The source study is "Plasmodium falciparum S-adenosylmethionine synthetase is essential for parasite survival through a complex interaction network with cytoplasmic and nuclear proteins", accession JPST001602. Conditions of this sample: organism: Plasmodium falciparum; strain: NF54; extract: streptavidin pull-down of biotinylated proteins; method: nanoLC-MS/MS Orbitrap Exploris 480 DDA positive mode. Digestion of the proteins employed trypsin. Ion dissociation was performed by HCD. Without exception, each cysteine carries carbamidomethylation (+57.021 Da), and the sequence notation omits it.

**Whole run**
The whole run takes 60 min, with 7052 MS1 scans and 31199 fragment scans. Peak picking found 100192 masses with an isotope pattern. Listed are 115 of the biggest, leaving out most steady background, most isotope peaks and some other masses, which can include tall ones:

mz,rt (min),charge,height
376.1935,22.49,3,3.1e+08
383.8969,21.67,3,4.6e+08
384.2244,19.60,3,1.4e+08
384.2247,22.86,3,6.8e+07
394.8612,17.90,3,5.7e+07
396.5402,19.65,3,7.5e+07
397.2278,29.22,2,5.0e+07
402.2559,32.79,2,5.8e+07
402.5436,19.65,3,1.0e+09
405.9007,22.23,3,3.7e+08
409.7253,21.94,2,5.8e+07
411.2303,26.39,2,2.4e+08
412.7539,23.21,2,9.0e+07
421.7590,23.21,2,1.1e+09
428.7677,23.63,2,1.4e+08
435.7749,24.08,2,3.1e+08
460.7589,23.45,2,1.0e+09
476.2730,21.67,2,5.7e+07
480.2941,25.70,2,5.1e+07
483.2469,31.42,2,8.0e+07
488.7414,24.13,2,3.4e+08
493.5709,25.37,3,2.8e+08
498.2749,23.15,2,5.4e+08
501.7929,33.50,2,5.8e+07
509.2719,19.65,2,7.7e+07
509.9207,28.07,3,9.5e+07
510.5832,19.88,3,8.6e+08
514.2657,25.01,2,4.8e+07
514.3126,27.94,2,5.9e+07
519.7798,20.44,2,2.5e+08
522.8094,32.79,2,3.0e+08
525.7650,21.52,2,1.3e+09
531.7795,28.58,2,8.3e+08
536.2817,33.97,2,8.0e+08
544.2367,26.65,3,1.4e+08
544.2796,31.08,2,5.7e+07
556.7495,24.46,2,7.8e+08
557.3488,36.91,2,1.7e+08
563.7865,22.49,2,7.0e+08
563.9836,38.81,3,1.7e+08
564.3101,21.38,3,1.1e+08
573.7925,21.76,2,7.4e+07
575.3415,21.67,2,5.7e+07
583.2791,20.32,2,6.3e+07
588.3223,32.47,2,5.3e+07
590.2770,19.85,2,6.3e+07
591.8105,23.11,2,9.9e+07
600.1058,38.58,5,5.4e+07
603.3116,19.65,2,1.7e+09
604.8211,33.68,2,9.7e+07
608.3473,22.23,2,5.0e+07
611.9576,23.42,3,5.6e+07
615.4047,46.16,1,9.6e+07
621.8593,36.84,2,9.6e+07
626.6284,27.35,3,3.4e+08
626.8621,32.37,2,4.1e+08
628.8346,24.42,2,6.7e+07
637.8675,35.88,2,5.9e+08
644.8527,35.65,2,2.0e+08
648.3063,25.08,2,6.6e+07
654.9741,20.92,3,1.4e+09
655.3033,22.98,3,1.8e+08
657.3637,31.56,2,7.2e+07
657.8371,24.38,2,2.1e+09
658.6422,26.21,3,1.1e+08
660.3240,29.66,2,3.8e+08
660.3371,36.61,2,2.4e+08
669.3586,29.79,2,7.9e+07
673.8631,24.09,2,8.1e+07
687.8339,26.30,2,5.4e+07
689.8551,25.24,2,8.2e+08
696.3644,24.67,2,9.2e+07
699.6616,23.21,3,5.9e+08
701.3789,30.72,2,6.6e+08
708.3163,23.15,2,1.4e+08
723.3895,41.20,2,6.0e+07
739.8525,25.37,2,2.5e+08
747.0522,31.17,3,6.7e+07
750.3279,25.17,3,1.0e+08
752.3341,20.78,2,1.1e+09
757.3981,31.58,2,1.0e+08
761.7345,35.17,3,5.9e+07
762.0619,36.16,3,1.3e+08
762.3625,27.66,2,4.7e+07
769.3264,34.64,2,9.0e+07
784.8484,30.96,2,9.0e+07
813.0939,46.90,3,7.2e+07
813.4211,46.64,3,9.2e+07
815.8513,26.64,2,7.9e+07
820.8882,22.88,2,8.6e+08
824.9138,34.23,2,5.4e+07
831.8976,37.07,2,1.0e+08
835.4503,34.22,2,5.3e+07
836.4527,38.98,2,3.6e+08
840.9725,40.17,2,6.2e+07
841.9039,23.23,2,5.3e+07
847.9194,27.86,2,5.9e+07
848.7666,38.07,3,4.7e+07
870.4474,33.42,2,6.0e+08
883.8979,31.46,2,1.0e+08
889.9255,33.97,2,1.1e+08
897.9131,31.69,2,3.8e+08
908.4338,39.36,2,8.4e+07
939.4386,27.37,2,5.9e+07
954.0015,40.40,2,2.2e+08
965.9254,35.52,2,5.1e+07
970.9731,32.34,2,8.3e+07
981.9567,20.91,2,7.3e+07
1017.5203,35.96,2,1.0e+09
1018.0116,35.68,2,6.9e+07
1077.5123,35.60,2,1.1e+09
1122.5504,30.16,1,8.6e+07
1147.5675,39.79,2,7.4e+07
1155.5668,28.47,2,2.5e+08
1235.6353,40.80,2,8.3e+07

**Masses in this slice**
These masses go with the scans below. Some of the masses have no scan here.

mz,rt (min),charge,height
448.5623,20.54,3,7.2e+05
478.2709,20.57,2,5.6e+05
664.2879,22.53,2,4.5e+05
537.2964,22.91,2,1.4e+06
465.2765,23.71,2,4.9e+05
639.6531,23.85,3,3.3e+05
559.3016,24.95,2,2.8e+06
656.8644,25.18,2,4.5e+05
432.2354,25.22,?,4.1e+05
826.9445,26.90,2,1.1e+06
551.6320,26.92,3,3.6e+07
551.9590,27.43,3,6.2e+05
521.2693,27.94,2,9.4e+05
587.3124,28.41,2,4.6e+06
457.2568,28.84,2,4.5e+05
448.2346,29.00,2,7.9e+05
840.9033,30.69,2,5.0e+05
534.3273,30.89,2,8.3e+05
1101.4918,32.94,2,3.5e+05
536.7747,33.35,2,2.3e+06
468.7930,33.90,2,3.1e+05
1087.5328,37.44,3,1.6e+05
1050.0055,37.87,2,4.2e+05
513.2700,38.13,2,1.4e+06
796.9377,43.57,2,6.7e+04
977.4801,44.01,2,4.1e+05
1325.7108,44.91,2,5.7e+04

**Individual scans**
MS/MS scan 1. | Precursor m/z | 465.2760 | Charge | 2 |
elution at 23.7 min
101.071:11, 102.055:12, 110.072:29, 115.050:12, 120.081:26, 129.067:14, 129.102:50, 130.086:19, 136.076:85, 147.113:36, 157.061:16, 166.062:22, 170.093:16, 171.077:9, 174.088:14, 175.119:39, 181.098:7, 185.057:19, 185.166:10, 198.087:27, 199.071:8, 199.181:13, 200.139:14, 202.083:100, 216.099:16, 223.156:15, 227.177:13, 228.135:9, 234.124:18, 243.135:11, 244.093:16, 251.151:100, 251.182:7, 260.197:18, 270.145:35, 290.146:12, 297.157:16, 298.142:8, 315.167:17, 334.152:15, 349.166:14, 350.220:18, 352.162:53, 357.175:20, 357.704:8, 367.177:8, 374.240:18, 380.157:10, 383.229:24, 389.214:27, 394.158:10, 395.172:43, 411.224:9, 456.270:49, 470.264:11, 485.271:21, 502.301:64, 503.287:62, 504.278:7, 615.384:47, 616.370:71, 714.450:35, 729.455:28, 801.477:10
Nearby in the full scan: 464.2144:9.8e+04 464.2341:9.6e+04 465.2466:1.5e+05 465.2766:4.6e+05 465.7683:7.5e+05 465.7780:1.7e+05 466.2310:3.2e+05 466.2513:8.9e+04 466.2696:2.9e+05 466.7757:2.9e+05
Peak identities: y1 (175.119), y2 (290.146), y3 (389.214), y4 (502.301), y5 (615.384), y6 (714.450), y7 (801.477), b2 (216.099), b3 (315.167), y4-17 (485.271), b2-18 (198.087), b2-17 (199.071), b3-18 (297.157), b3-17 (298.142), b4-17 (411.224), a1 (101.071), precursor-18(2+) (456.270)
Candidate: QSVILVDR (0.99)

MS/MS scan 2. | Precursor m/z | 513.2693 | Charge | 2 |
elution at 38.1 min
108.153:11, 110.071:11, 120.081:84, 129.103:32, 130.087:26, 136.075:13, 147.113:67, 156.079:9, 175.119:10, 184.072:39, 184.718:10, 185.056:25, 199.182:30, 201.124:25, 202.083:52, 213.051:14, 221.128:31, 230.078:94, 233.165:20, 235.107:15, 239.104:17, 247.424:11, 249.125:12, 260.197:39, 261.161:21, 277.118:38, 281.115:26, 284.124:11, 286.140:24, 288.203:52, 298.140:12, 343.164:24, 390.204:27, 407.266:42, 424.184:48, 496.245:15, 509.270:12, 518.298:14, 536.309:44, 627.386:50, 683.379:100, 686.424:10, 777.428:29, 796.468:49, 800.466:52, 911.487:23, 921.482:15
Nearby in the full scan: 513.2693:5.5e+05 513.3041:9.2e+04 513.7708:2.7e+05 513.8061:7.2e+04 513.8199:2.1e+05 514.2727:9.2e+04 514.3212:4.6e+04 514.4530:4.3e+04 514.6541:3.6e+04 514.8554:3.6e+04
Peak identities: y1 (147.113), y2 (260.197), y3 (407.266), y4 (536.309), y5 (683.379), y6 (796.468), y7 (911.487), b2 (230.078), b3 (343.164), y1-18 (129.103), y1-17 (130.087), y4-18 (518.298), b2-17 (213.051), a2 (202.083), LF-28 internal (233.165), FE-28 internal (249.125), LF internal (261.161), FE internal (277.118), LFE internal (390.204), FEF internal (424.184), imm. F (120.081)
Candidate: NDLFEFLK (0.99)

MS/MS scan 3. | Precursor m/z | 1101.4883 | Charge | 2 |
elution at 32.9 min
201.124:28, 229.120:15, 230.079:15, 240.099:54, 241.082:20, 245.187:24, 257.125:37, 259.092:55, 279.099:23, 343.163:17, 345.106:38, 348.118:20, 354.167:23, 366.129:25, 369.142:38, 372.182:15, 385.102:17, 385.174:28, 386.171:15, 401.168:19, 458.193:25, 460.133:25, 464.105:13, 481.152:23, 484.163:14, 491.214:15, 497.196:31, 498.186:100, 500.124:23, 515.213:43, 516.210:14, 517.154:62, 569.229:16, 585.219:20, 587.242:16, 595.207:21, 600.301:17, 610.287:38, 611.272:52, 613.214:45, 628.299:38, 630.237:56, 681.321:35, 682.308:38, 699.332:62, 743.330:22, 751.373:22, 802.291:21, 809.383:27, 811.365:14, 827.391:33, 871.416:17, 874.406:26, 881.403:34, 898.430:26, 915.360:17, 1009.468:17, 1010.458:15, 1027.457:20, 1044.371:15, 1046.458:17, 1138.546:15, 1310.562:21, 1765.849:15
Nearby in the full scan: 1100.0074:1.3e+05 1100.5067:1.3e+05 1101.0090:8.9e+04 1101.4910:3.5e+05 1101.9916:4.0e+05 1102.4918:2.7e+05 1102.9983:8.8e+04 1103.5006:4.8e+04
Peak identities: y2 (245.187), y8 (874.406), y10 (1046.458), b2 (257.125), b3 (386.171), b4 (515.213), b5 (628.299), b6 (699.332), b7 (827.391), b8 (898.430), b9 (1027.457), y7-18 (743.330), b2-17 (240.099), b3-17 (369.142), b4-18 (497.196), b4-17 (498.186), b5-18 (610.287), b5-17 (611.272), b6-18 (681.321), b6-17 (682.308), b7-18 (809.383), b8-17 (881.403), b9-18 (1009.468), b9-17 (1010.458), b12-18 (1310.562), a5 (600.301), DL-28 internal (201.124), DL internal (229.120), DN internal (230.079), EE-18 internal (241.082), EE internal (259.092), NDL internal (343.163), DDN internal (345.106), DLGD internal (401.168), QAEE internal (458.193), DDND internal (460.133)
Candidate: QQEELAQAEEGDLGDDNDLL (0.99)

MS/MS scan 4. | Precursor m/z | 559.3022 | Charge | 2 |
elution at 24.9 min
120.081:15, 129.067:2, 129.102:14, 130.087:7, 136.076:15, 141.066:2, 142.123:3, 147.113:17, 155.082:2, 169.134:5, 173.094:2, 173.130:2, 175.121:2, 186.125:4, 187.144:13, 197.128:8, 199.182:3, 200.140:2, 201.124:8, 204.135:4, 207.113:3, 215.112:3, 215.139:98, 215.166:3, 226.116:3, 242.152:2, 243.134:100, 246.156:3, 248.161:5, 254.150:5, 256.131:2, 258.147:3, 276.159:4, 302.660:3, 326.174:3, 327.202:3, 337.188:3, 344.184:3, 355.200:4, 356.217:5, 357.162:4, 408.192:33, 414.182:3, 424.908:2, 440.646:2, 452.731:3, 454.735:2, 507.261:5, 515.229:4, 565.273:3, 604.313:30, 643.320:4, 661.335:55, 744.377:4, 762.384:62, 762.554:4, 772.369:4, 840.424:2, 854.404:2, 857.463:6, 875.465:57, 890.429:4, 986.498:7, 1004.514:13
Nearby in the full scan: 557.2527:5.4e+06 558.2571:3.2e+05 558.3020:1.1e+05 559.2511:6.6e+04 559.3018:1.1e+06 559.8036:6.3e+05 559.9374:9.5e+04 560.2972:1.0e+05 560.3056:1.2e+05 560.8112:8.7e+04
Peak identities: y1 (147.113), y2 (248.161), y3 (408.192), y4 (507.261), y5 (604.313), y5(2+) (302.660), y6 (661.335), y7 (762.384), y8 (875.465), y9 (1004.514), b2 (243.134), b3 (356.217), y1-18 (129.102), y1-17 (130.087), y6-18 (643.320), y7-18 (744.377), y8-18 (857.463), y9-18 (986.498), a2 (215.139), GP internal (155.082), PV-28 internal (169.134), PV internal (197.128), GPV internal (254.150), TGP internal (256.131), ELT-18 internal (326.174), ELT internal (344.184), TGPV internal (355.200), PVC internal (357.162), GPVC internal (414.182)
Candidate: LELTGPVCTK (0.99)

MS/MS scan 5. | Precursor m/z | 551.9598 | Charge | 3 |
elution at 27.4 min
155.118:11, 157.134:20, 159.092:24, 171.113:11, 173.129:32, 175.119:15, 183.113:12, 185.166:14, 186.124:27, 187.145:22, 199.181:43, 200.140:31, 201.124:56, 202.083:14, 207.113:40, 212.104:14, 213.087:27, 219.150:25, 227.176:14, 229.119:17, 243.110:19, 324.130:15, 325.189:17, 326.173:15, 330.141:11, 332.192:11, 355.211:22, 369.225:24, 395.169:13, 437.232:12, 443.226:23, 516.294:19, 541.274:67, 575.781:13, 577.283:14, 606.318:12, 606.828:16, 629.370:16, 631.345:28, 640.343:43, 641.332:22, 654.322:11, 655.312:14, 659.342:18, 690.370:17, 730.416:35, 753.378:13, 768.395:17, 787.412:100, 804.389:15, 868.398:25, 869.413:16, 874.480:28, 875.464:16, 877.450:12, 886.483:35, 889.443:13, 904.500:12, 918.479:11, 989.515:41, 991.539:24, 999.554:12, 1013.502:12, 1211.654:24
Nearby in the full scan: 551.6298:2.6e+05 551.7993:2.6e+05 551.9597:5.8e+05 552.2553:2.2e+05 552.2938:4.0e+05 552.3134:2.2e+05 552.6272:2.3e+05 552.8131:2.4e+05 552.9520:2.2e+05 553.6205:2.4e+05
Peak identities: y3 (355.211), y5 (541.274), y6 (640.343), y7 (787.412), y8 (886.483), y9 (999.554), y11 (1211.654), y11(2+) (606.318), b2 (201.124), b4 (443.226), b6 (655.312), b7 (768.395), y2-18 (200.140), b2-18 (183.113), a2 (173.129), GEH internal (324.130), PN[Deamidated]L internal (326.173), SNQ internal (330.141), GEHA internal (395.169)
Candidate: LSNQPN[Deamidated]LVFVGEHAK (0.95)

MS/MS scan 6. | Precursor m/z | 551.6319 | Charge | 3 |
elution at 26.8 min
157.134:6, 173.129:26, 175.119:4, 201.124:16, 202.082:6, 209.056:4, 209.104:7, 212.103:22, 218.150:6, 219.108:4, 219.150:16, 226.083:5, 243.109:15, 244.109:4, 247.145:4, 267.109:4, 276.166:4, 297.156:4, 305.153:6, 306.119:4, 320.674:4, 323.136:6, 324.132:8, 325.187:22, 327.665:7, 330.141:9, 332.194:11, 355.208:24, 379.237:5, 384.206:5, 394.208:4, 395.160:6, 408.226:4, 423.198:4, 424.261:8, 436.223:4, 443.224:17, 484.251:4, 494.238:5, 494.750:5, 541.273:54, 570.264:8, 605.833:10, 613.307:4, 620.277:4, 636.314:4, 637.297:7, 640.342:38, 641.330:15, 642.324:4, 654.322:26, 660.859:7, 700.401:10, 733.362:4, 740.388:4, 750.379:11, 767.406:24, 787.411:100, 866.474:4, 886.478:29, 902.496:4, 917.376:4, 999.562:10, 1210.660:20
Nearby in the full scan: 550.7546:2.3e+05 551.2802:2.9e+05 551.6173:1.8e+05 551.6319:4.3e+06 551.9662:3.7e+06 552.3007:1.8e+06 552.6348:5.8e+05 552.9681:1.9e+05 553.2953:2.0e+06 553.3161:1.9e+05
Relative to scan 5, the neutral mass is about 0.98 Da lighter. The peaks in common include scan 5's b2, b4, y3, y5, y6, y7, y8 and y9. Moved by the same mass, divided by the ion's charge: scan 5's b6 to 654.322, b7 to 767.406, y11 to 1210.660, y11(2+) to 605.833.
Peak identities: y2 (218.150), y3 (355.208), y4 (484.251), y5 (541.273), y6 (640.342), y6(2+) (320.674), y7 (787.411), y7(2+) (394.208), y8 (886.478), y9 (999.562), y11 (1210.660), y11(2+) (605.833), b2 (201.124), b4 (443.224), b6 (654.322), b7 (767.406), b8 (866.474), y12-18(2+) (660.859), b3-18 (297.156), b6-18 (636.314), b6-17 (637.297), b7-17 (750.379), a2 (173.129), SN internal (202.082), HA internal (209.104), PN internal (212.103), VF-28 internal (219.150), NQ internal (243.109), VF internal (247.145), EH internal (267.109), GEH-18 internal (306.119), GEH internal (324.132), PNL internal (325.187), SNQ internal (330.141), VGEH internal (423.198)
Candidate: LSNQPNLVFVGEHAK (0.99)

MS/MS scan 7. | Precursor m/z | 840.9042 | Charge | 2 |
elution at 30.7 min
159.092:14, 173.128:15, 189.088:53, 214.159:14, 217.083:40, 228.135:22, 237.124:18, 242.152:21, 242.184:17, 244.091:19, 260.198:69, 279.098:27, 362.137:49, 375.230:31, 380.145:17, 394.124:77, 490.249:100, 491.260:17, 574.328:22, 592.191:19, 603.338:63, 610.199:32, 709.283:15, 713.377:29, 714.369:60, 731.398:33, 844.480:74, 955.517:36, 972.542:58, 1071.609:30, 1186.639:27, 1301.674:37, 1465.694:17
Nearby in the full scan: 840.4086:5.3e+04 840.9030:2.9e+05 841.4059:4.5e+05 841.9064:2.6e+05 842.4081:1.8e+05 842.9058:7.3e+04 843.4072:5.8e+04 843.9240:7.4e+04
Peak identities: y2 (260.198), y3 (375.230), y4 (490.249), y5 (603.338), y6 (731.398), y7 (844.480), y8 (972.542), y9 (1071.609), y10 (1186.639), y11 (1301.674), b2 (217.083), b3 (380.145), b5 (610.199), y6-18 (713.377), y6-17 (714.369), y8-17 (955.517), b3-18 (362.137), b5-18 (592.191), a2 (189.088), VQ internal (228.135), QI internal (242.152), YD internal (279.098), YDD internal (394.124)
Candidate: DTYDDVQIQIN[Deamidated]DLK (0.99)

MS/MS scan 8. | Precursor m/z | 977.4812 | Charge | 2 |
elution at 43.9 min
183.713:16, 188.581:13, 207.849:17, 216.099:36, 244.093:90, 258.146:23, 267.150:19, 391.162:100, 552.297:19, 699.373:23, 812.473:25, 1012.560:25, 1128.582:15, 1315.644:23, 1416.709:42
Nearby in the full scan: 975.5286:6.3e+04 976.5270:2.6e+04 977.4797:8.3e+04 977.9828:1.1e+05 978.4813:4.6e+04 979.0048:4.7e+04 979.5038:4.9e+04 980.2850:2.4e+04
Peak identities: y4 (552.297), y5 (699.373), y8 (1012.560), y12 (1416.709), b2 (244.093), b3 (391.162), y2-18 (258.146), a2 (216.099)
Candidate: NEFFTSTDSILFYIEK (0.90)

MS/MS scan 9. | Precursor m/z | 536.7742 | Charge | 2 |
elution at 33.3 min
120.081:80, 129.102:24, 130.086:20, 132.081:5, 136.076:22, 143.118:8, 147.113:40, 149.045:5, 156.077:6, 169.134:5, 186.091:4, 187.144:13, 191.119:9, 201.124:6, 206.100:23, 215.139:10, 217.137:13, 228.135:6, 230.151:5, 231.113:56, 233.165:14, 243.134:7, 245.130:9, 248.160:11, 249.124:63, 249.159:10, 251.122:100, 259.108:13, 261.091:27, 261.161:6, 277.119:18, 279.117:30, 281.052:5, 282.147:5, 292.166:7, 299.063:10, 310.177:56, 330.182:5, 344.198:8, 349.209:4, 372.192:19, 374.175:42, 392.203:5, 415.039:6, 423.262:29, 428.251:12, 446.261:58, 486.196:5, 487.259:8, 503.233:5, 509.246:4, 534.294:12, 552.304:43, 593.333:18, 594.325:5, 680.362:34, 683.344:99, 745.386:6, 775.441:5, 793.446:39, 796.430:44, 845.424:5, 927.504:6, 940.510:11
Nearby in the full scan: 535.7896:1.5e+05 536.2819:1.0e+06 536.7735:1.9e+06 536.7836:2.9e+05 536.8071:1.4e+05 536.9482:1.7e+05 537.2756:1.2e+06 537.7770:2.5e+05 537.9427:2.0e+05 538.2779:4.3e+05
Peak identities: y1 (147.113), y2 (310.177), y3 (423.262), y4 (552.304), y5 (683.344), y6 (796.430), b2 (277.119), y1-18 (129.102), y1-17 (130.086), y2-18 (292.166), y4-18 (534.294), b2-18 (259.108), b3-18 (372.192), b4-18 (503.233), a2 (249.124), EL-28 internal (215.139), IM-28 internal (217.137), FI-28 internal (233.165), EL internal (243.134), IM internal (245.130), ME internal (261.091), FI internal (261.161), IME internal (374.175), IMEL internal (487.259), imm. F (120.081), imm. Y (136.076)
Candidate: EFIMELYK (0.99)
Probably mixed in: MFLSFPTTK, charge 2, m/z 536.28; its peaks: y2 (248.160), b2 (279.117), y3 (349.209), b3 (392.203), y4 (446.261), y5 (593.333), y6 (680.362), y7 (793.446), y8 (940.510)

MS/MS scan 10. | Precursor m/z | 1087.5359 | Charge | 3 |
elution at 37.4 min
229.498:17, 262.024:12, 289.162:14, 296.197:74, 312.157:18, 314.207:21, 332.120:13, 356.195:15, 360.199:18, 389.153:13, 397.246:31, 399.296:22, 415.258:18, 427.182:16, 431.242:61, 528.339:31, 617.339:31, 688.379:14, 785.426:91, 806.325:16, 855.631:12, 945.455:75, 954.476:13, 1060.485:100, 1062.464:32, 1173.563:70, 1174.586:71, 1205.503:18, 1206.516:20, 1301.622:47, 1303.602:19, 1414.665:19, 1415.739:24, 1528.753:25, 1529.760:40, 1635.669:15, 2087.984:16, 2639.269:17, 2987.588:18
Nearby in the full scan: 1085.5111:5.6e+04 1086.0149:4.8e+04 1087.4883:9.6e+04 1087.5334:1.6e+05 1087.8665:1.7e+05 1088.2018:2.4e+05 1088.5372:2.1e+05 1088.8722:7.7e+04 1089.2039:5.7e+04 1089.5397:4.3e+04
Peak identities: y2 (289.162), y3 (360.199), y4 (431.242), y6 (617.339), y7 (688.379), y8 (785.426), y9 (945.455), y10 (1060.485), y11 (1173.563), y12 (1301.622), y14 (1528.753), b3 (314.207), b5 (528.339), b3-18 (296.197), PDV internal (312.157), NLQ internal (356.195), SLIT internal (415.258), PDVD internal (427.182), y14 isotope (1529.760)
Candidate: LSLITPDVDTYDEGNVNLQIDCPASVAANR (0.85)

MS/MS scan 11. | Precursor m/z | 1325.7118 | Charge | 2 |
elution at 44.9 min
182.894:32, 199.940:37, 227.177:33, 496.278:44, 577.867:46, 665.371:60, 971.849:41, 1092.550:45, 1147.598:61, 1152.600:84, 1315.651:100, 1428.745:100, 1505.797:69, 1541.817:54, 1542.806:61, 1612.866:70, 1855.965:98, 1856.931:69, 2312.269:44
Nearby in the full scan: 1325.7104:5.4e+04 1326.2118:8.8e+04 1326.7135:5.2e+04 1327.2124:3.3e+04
Peak identities: y4 (496.278), y10 (1152.600), y11 (1315.651), y12 (1428.745), y13 (1541.817), y14 (1612.866), y16 (1855.965), b2 (227.177), b6-17 (665.371)
Candidate: LILNNNINEAIIYSQQELASYVK (0.90)

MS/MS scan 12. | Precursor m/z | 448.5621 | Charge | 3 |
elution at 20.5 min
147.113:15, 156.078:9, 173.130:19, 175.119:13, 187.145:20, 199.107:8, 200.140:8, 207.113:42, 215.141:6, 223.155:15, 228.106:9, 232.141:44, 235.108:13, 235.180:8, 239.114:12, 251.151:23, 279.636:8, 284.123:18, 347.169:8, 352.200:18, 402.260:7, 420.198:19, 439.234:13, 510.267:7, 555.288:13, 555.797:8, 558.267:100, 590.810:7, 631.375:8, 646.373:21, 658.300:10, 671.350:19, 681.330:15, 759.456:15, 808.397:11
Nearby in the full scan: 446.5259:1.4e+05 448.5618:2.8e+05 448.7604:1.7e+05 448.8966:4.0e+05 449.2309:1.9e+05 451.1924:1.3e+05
Peak identities: y1 (175.119), y2 (232.141), y3 (347.169), y5 (558.267), y5(2+) (279.636), y6 (671.350), y10(2+) (555.288), y11(2+) (590.810), b2 (235.108), a2 (207.113), IT-28 internal (187.145), IT internal (215.141), HI-28 internal (223.155), TH internal (239.114), HI internal (251.151), ITH internal (352.200), SITH internal (439.234)
Candidate: YASITHIPNN[Deamidated]GR (0.99)

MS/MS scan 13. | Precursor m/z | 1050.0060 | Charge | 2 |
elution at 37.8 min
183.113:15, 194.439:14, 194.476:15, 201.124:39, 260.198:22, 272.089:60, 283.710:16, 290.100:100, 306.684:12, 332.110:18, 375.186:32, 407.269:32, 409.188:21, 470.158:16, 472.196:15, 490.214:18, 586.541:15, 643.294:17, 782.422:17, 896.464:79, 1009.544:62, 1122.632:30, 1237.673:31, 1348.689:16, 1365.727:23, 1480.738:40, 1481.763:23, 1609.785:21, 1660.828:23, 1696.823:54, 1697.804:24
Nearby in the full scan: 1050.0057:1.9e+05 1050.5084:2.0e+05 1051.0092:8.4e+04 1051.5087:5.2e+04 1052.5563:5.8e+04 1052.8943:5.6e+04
Peak identities: y2 (260.198), y3 (407.269), y6 (782.422), y7 (896.464), y8 (1009.544), y9 (1122.632), y10 (1237.673), y11 (1365.727), y12 (1480.738), y13 (1609.785), y14 (1696.823), b3 (290.100), b5 (490.214), y11-17 (1348.689), b3-18 (272.089), b5-18 (472.196), IS-18 internal (183.113), IS internal (201.124), SED internal (332.110), NFF internal (409.188)
Candidate: SSDISEDQDLLNNNFFLK (0.99)

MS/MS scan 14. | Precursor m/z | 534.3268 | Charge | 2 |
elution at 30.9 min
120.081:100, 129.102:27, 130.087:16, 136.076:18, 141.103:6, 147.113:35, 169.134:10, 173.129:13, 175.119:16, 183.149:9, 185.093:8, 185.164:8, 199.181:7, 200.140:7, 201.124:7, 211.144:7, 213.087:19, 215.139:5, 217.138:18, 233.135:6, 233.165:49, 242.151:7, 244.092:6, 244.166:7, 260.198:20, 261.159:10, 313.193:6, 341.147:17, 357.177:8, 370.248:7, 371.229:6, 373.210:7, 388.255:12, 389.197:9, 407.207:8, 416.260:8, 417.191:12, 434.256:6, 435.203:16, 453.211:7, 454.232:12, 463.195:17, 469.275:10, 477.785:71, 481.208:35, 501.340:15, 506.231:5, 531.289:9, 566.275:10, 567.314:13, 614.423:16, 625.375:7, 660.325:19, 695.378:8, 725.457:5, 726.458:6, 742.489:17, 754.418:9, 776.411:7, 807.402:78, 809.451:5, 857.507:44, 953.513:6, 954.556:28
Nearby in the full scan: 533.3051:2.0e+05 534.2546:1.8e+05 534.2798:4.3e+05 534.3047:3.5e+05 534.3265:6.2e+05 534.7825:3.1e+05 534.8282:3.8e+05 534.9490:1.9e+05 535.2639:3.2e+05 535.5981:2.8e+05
Peak identities: y1 (147.113), y2 (260.198), y3 (388.255), y4 (501.340), y5 (614.423), y6 (742.489), y7 (857.507), y8 (954.556), y8(2+) (477.785), b2 (211.144), b4 (454.232), b5 (567.314), y1-18 (129.102), y1-17 (130.087), y3-18 (370.248), y3-17 (371.229), y6-17 (725.457), y8-17(2+) (469.275), a2 (183.149), PDQ internal (341.147), DQL internal (357.177)
Candidate: LPDQLIQIK (0.99)

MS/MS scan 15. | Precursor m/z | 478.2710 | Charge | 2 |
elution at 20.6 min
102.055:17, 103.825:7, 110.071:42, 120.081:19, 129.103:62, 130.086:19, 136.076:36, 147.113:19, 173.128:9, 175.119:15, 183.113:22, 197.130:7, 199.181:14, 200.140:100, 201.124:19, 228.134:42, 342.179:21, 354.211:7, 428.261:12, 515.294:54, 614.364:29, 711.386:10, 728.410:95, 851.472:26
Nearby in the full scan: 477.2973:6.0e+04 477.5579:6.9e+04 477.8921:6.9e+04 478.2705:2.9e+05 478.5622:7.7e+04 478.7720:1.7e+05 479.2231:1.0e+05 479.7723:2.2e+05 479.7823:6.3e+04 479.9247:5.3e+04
Peak identities: y1 (175.119), y4 (428.261), y5 (515.294), y6 (614.364), y7 (728.410), b2 (228.134), b3 (342.179), y3-17 (354.211), y7-17 (711.386), a2 (200.140), PV internal (197.130)
Candidate: NLNVSGPVR (0.99)

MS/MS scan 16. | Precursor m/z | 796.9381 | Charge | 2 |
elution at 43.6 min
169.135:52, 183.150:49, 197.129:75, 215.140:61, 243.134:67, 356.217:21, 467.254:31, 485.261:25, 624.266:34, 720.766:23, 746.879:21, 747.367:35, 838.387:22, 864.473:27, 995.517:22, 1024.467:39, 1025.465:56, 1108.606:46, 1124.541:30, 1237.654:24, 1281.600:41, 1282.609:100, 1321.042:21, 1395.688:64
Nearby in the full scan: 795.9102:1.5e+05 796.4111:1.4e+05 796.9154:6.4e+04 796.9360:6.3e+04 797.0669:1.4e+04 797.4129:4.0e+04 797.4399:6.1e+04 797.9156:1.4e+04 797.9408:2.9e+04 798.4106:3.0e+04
Peak identities: y7 (864.473), y8 (995.517), y9 (1108.606), y10 (1237.654), b2 (243.134), b3 (356.217), b4 (485.261), b4-18 (467.254), a2 (215.140)
Candidate: EIIEIMFQESLLK (0.90)

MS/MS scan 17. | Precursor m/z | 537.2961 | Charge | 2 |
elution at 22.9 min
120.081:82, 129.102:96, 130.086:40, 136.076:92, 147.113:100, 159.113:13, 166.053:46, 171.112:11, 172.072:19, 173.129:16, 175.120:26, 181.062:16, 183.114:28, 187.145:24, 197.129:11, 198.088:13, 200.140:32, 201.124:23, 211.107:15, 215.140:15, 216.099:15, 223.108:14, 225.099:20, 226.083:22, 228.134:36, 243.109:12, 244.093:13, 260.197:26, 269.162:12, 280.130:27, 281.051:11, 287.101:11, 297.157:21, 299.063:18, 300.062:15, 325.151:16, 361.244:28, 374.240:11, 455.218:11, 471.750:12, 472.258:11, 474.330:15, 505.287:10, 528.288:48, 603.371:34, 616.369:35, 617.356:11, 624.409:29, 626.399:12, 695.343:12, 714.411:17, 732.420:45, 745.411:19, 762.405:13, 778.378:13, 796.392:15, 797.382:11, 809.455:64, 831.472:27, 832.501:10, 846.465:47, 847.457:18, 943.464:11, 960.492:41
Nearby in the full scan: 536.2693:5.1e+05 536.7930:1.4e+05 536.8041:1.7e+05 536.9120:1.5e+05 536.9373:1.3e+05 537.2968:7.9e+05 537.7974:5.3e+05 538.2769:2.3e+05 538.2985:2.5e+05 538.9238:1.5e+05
Peak identities: y1 (147.113), y2 (260.197), y3 (374.240), y5 (616.369), y6 (745.411), y7 (846.465), y8 (960.492), b2 (228.134), y1-18 (129.102), y1-17 (130.086), y8-17 (943.464), y8-18(2+) (471.750), b2-17 (211.107), b7-18 (796.392), b7-17 (797.382), a2 (200.140), precursor-18(2+) (528.288)
Candidate: INTELENIK (0.99)
Probably mixed in: QNVEEITIK, charge 2, m/z 537.30; its peaks: b2 (243.109), y3 (361.244), y4 (474.330), y5 (603.371), y6 (732.420)

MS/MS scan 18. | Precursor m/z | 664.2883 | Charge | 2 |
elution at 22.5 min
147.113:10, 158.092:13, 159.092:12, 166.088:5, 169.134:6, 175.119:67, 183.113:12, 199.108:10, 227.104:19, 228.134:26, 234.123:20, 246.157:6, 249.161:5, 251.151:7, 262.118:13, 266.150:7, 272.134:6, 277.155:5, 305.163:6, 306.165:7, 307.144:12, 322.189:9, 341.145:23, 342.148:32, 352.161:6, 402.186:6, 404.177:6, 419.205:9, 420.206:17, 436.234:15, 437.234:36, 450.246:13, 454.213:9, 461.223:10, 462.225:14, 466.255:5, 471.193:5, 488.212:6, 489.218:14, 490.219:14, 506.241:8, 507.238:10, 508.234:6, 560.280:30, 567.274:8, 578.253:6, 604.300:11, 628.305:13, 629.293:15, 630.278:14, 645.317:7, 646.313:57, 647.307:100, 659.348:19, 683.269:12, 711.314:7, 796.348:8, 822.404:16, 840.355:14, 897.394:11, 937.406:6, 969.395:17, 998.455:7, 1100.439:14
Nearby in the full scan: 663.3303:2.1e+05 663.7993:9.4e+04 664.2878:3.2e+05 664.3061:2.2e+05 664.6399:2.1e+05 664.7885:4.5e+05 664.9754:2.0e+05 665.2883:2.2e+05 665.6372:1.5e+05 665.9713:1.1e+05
Peak identities: y1 (147.113), y2 (307.144), y3 (454.213), y5 (711.314), y6 (840.355), y7 (969.395), y8 (1100.439), b2 (228.134), b3-17 (342.148), b4-17 (471.193)
Candidate: LNMEEEQFCK (0.99)

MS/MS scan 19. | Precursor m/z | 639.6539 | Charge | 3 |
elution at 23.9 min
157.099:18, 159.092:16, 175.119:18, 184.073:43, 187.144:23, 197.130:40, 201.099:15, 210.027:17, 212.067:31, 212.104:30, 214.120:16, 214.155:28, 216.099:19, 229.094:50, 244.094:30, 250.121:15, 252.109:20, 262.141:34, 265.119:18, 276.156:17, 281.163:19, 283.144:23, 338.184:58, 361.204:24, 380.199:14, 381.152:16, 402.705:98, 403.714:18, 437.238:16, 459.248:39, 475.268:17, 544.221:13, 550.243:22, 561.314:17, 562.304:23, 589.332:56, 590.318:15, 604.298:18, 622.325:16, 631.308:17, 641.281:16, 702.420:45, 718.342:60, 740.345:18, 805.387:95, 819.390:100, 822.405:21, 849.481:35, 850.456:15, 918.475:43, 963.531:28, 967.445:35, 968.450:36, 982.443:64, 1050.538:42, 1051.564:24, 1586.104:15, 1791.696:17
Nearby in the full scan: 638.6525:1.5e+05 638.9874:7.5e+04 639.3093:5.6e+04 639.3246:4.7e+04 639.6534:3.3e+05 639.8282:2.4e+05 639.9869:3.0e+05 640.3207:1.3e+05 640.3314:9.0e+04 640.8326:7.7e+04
Peak identities: y2 (262.141), y3 (361.204), y5 (604.298), y6 (718.342), y7 (819.390), y8 (982.443), b7 (822.405), b5-18 (561.314), b5-17 (562.304), b5-18(2+) (281.163), b6-18(2+) (338.184), b7-17 (805.387), b7-18(2+) (402.705), b8-17 (918.475), b8-18(2+) (459.248), a2 (214.155), NV internal (214.120), TN internal (216.099), NE internal (244.094), HN internal (252.109), YT internal (265.119), HNE internal (381.152)
Candidate: QLSIHNELYTNENVDK (0.90)

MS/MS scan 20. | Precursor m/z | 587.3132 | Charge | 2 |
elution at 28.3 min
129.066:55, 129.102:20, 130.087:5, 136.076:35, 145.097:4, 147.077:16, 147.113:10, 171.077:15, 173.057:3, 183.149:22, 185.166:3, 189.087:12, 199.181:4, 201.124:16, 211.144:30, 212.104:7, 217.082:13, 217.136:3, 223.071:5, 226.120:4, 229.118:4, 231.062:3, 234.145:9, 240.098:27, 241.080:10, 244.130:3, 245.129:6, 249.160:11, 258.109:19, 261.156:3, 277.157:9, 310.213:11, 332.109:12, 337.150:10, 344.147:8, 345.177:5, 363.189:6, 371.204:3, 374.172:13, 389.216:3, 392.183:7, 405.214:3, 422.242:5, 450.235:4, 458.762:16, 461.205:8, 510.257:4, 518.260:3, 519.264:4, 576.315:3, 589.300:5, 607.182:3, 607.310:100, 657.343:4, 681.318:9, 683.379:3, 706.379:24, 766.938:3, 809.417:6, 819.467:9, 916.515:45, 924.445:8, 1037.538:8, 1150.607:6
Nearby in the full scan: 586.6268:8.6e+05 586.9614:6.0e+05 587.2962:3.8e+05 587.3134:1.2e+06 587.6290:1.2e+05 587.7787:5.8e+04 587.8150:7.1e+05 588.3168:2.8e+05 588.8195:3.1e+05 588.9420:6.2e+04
Peak identities: y1 (147.113), y2 (234.145), y3 (363.189), y4 (510.257), y5 (607.310), y6 (706.379), y7 (819.467), y8 (916.515), y8(2+) (458.762), b2 (258.109), y1-18 (129.102), y1-17 (130.087), y3-18 (345.177), y5-18 (589.300), b2-18 (240.098), b2-17 (241.080), b3-18 (337.150), b4-18 (450.235), PL-28 internal (183.149), PL internal (211.144), PF-28 internal (217.136), QP internal (226.120), PF internal (245.129), PLV internal (310.213), PFE internal (374.172), PFES internal (461.205), PLVPFE internal (683.379)
Candidate: EQPLVPFESK (0.99)
Probably mixed in: TDDIYLLDKYEQNK, charge 3, m/z 586.63; its peaks: b2 (217.082), y2 (261.156), b3 (332.109), y3 (389.216), y4 (518.260), y5 (681.318), y6 (809.417), y7 (924.445), y9 (1150.607)

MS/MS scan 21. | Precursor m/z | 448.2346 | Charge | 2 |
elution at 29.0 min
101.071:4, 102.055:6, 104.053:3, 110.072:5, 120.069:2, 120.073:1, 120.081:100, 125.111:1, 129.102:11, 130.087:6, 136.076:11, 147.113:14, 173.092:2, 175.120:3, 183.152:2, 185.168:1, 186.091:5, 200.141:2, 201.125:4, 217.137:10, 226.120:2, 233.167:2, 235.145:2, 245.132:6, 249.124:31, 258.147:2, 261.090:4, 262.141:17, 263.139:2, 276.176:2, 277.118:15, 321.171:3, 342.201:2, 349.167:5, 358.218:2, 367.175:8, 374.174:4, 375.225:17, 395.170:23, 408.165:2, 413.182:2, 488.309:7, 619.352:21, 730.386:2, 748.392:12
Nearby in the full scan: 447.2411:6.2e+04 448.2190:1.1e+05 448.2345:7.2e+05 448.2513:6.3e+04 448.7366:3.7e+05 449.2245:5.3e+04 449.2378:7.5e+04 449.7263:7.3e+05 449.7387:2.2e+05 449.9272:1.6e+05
Peak identities: y1 (147.113), y2 (262.141), y3 (375.225), y4 (488.309), y5 (619.352), y6 (748.392), b2 (277.118), b3 (408.165), y1-18 (129.102), y1-17 (130.087), y6-18 (730.386), a2 (249.124), MI-28 internal (217.137), MI internal (245.132), EM internal (261.090), ILD internal (342.201), MIL internal (358.218), EMI internal (374.174), imm. E (102.055), imm. M (104.053), imm. F (120.081)
Candidate: FEMILDK (0.99)

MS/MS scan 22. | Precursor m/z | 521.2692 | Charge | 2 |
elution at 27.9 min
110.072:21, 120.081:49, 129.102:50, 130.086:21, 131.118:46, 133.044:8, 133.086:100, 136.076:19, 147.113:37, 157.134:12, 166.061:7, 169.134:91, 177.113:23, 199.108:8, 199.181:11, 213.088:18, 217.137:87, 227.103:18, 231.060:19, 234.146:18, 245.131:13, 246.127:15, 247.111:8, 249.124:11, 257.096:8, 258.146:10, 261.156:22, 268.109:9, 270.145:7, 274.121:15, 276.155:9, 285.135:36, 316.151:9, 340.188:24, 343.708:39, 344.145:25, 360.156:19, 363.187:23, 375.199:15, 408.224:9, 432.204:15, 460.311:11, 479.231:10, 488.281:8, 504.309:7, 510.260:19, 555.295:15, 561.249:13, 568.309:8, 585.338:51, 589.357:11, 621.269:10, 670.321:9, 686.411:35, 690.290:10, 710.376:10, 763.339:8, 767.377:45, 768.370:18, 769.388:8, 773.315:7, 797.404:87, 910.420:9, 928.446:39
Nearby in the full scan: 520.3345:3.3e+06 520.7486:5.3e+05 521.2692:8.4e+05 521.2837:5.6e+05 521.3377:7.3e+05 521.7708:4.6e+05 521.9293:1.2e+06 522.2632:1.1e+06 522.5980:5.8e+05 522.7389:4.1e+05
Peak identities: y1 (147.113), y2 (276.155), y3 (363.187), y4 (510.260), y6 (710.376), y7 (797.404), y8 (928.446), b2 (245.131), y1-18 (129.102), y1-17 (130.086), y2-18 (258.146), a2 (217.137), imm. F (120.081)
Candidate: IMSSIFSEK (0.99)
Probably mixed in: FHFEETSPELISK, charge 3, m/z 521.93; its peaks: y2 (234.146), b2 (285.135), b3 (432.204), y4 (460.311), b4 (561.249), y5 (589.357), y6 (686.411), b5 (690.290)

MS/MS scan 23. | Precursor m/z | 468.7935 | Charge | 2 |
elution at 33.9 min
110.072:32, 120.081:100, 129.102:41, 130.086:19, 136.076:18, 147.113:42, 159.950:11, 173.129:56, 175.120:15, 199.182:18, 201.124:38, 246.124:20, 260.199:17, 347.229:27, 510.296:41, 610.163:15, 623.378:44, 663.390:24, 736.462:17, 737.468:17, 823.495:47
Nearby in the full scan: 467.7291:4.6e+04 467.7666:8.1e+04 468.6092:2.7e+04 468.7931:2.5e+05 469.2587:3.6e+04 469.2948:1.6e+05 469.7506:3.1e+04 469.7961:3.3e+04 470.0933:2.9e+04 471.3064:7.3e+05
Peak identities: y1 (147.113), y2 (260.199), y3 (347.229), y4 (510.296), y5 (623.378), y6 (736.462), y7 (823.495), b2 (201.124), y1-18 (129.102), y1-17 (130.086), a2 (173.129), imm. Y (136.076)
Candidate: LSLLYSLK (0.99)

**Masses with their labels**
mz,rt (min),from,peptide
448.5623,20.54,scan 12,YASITHIPNN[Deamidated]GR
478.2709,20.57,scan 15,NLNVSGPVR
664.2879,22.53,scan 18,LNMEEEQFCK
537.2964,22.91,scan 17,INTELENIK
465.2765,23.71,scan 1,QSVILVDR
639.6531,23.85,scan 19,QLSIHNELYTNENVDK
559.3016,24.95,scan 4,LELTGPVCTK
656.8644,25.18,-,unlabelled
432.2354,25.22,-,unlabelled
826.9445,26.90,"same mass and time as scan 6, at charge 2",LSNQPNLVFVGEHAK
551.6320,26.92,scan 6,LSNQPNLVFVGEHAK
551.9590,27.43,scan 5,LSNQPN[Deamidated]LVFVGEHAK
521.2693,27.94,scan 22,IMSSIFSEK
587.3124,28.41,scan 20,EQPLVPFESK
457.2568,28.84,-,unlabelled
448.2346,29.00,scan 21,FEMILDK
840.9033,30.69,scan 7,DTYDDVQIQIN[Deamidated]DLK
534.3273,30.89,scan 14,LPDQLIQIK
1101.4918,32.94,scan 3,QQEELAQAEEGDLGDDNDLL
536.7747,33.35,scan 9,EFIMELYK
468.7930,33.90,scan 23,LSLLYSLK
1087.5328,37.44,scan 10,LSLITPDVDTYDEGNVNLQIDCPASVAANR
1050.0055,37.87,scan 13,SSDISEDQDLLNNNFFLK
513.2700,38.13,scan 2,NDLFEFLK
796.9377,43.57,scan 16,EIIEIMFQESLLK
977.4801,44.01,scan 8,NEFFTSTDSILFYIEK
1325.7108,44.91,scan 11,LILNNNINEAIIYSQQELASYVK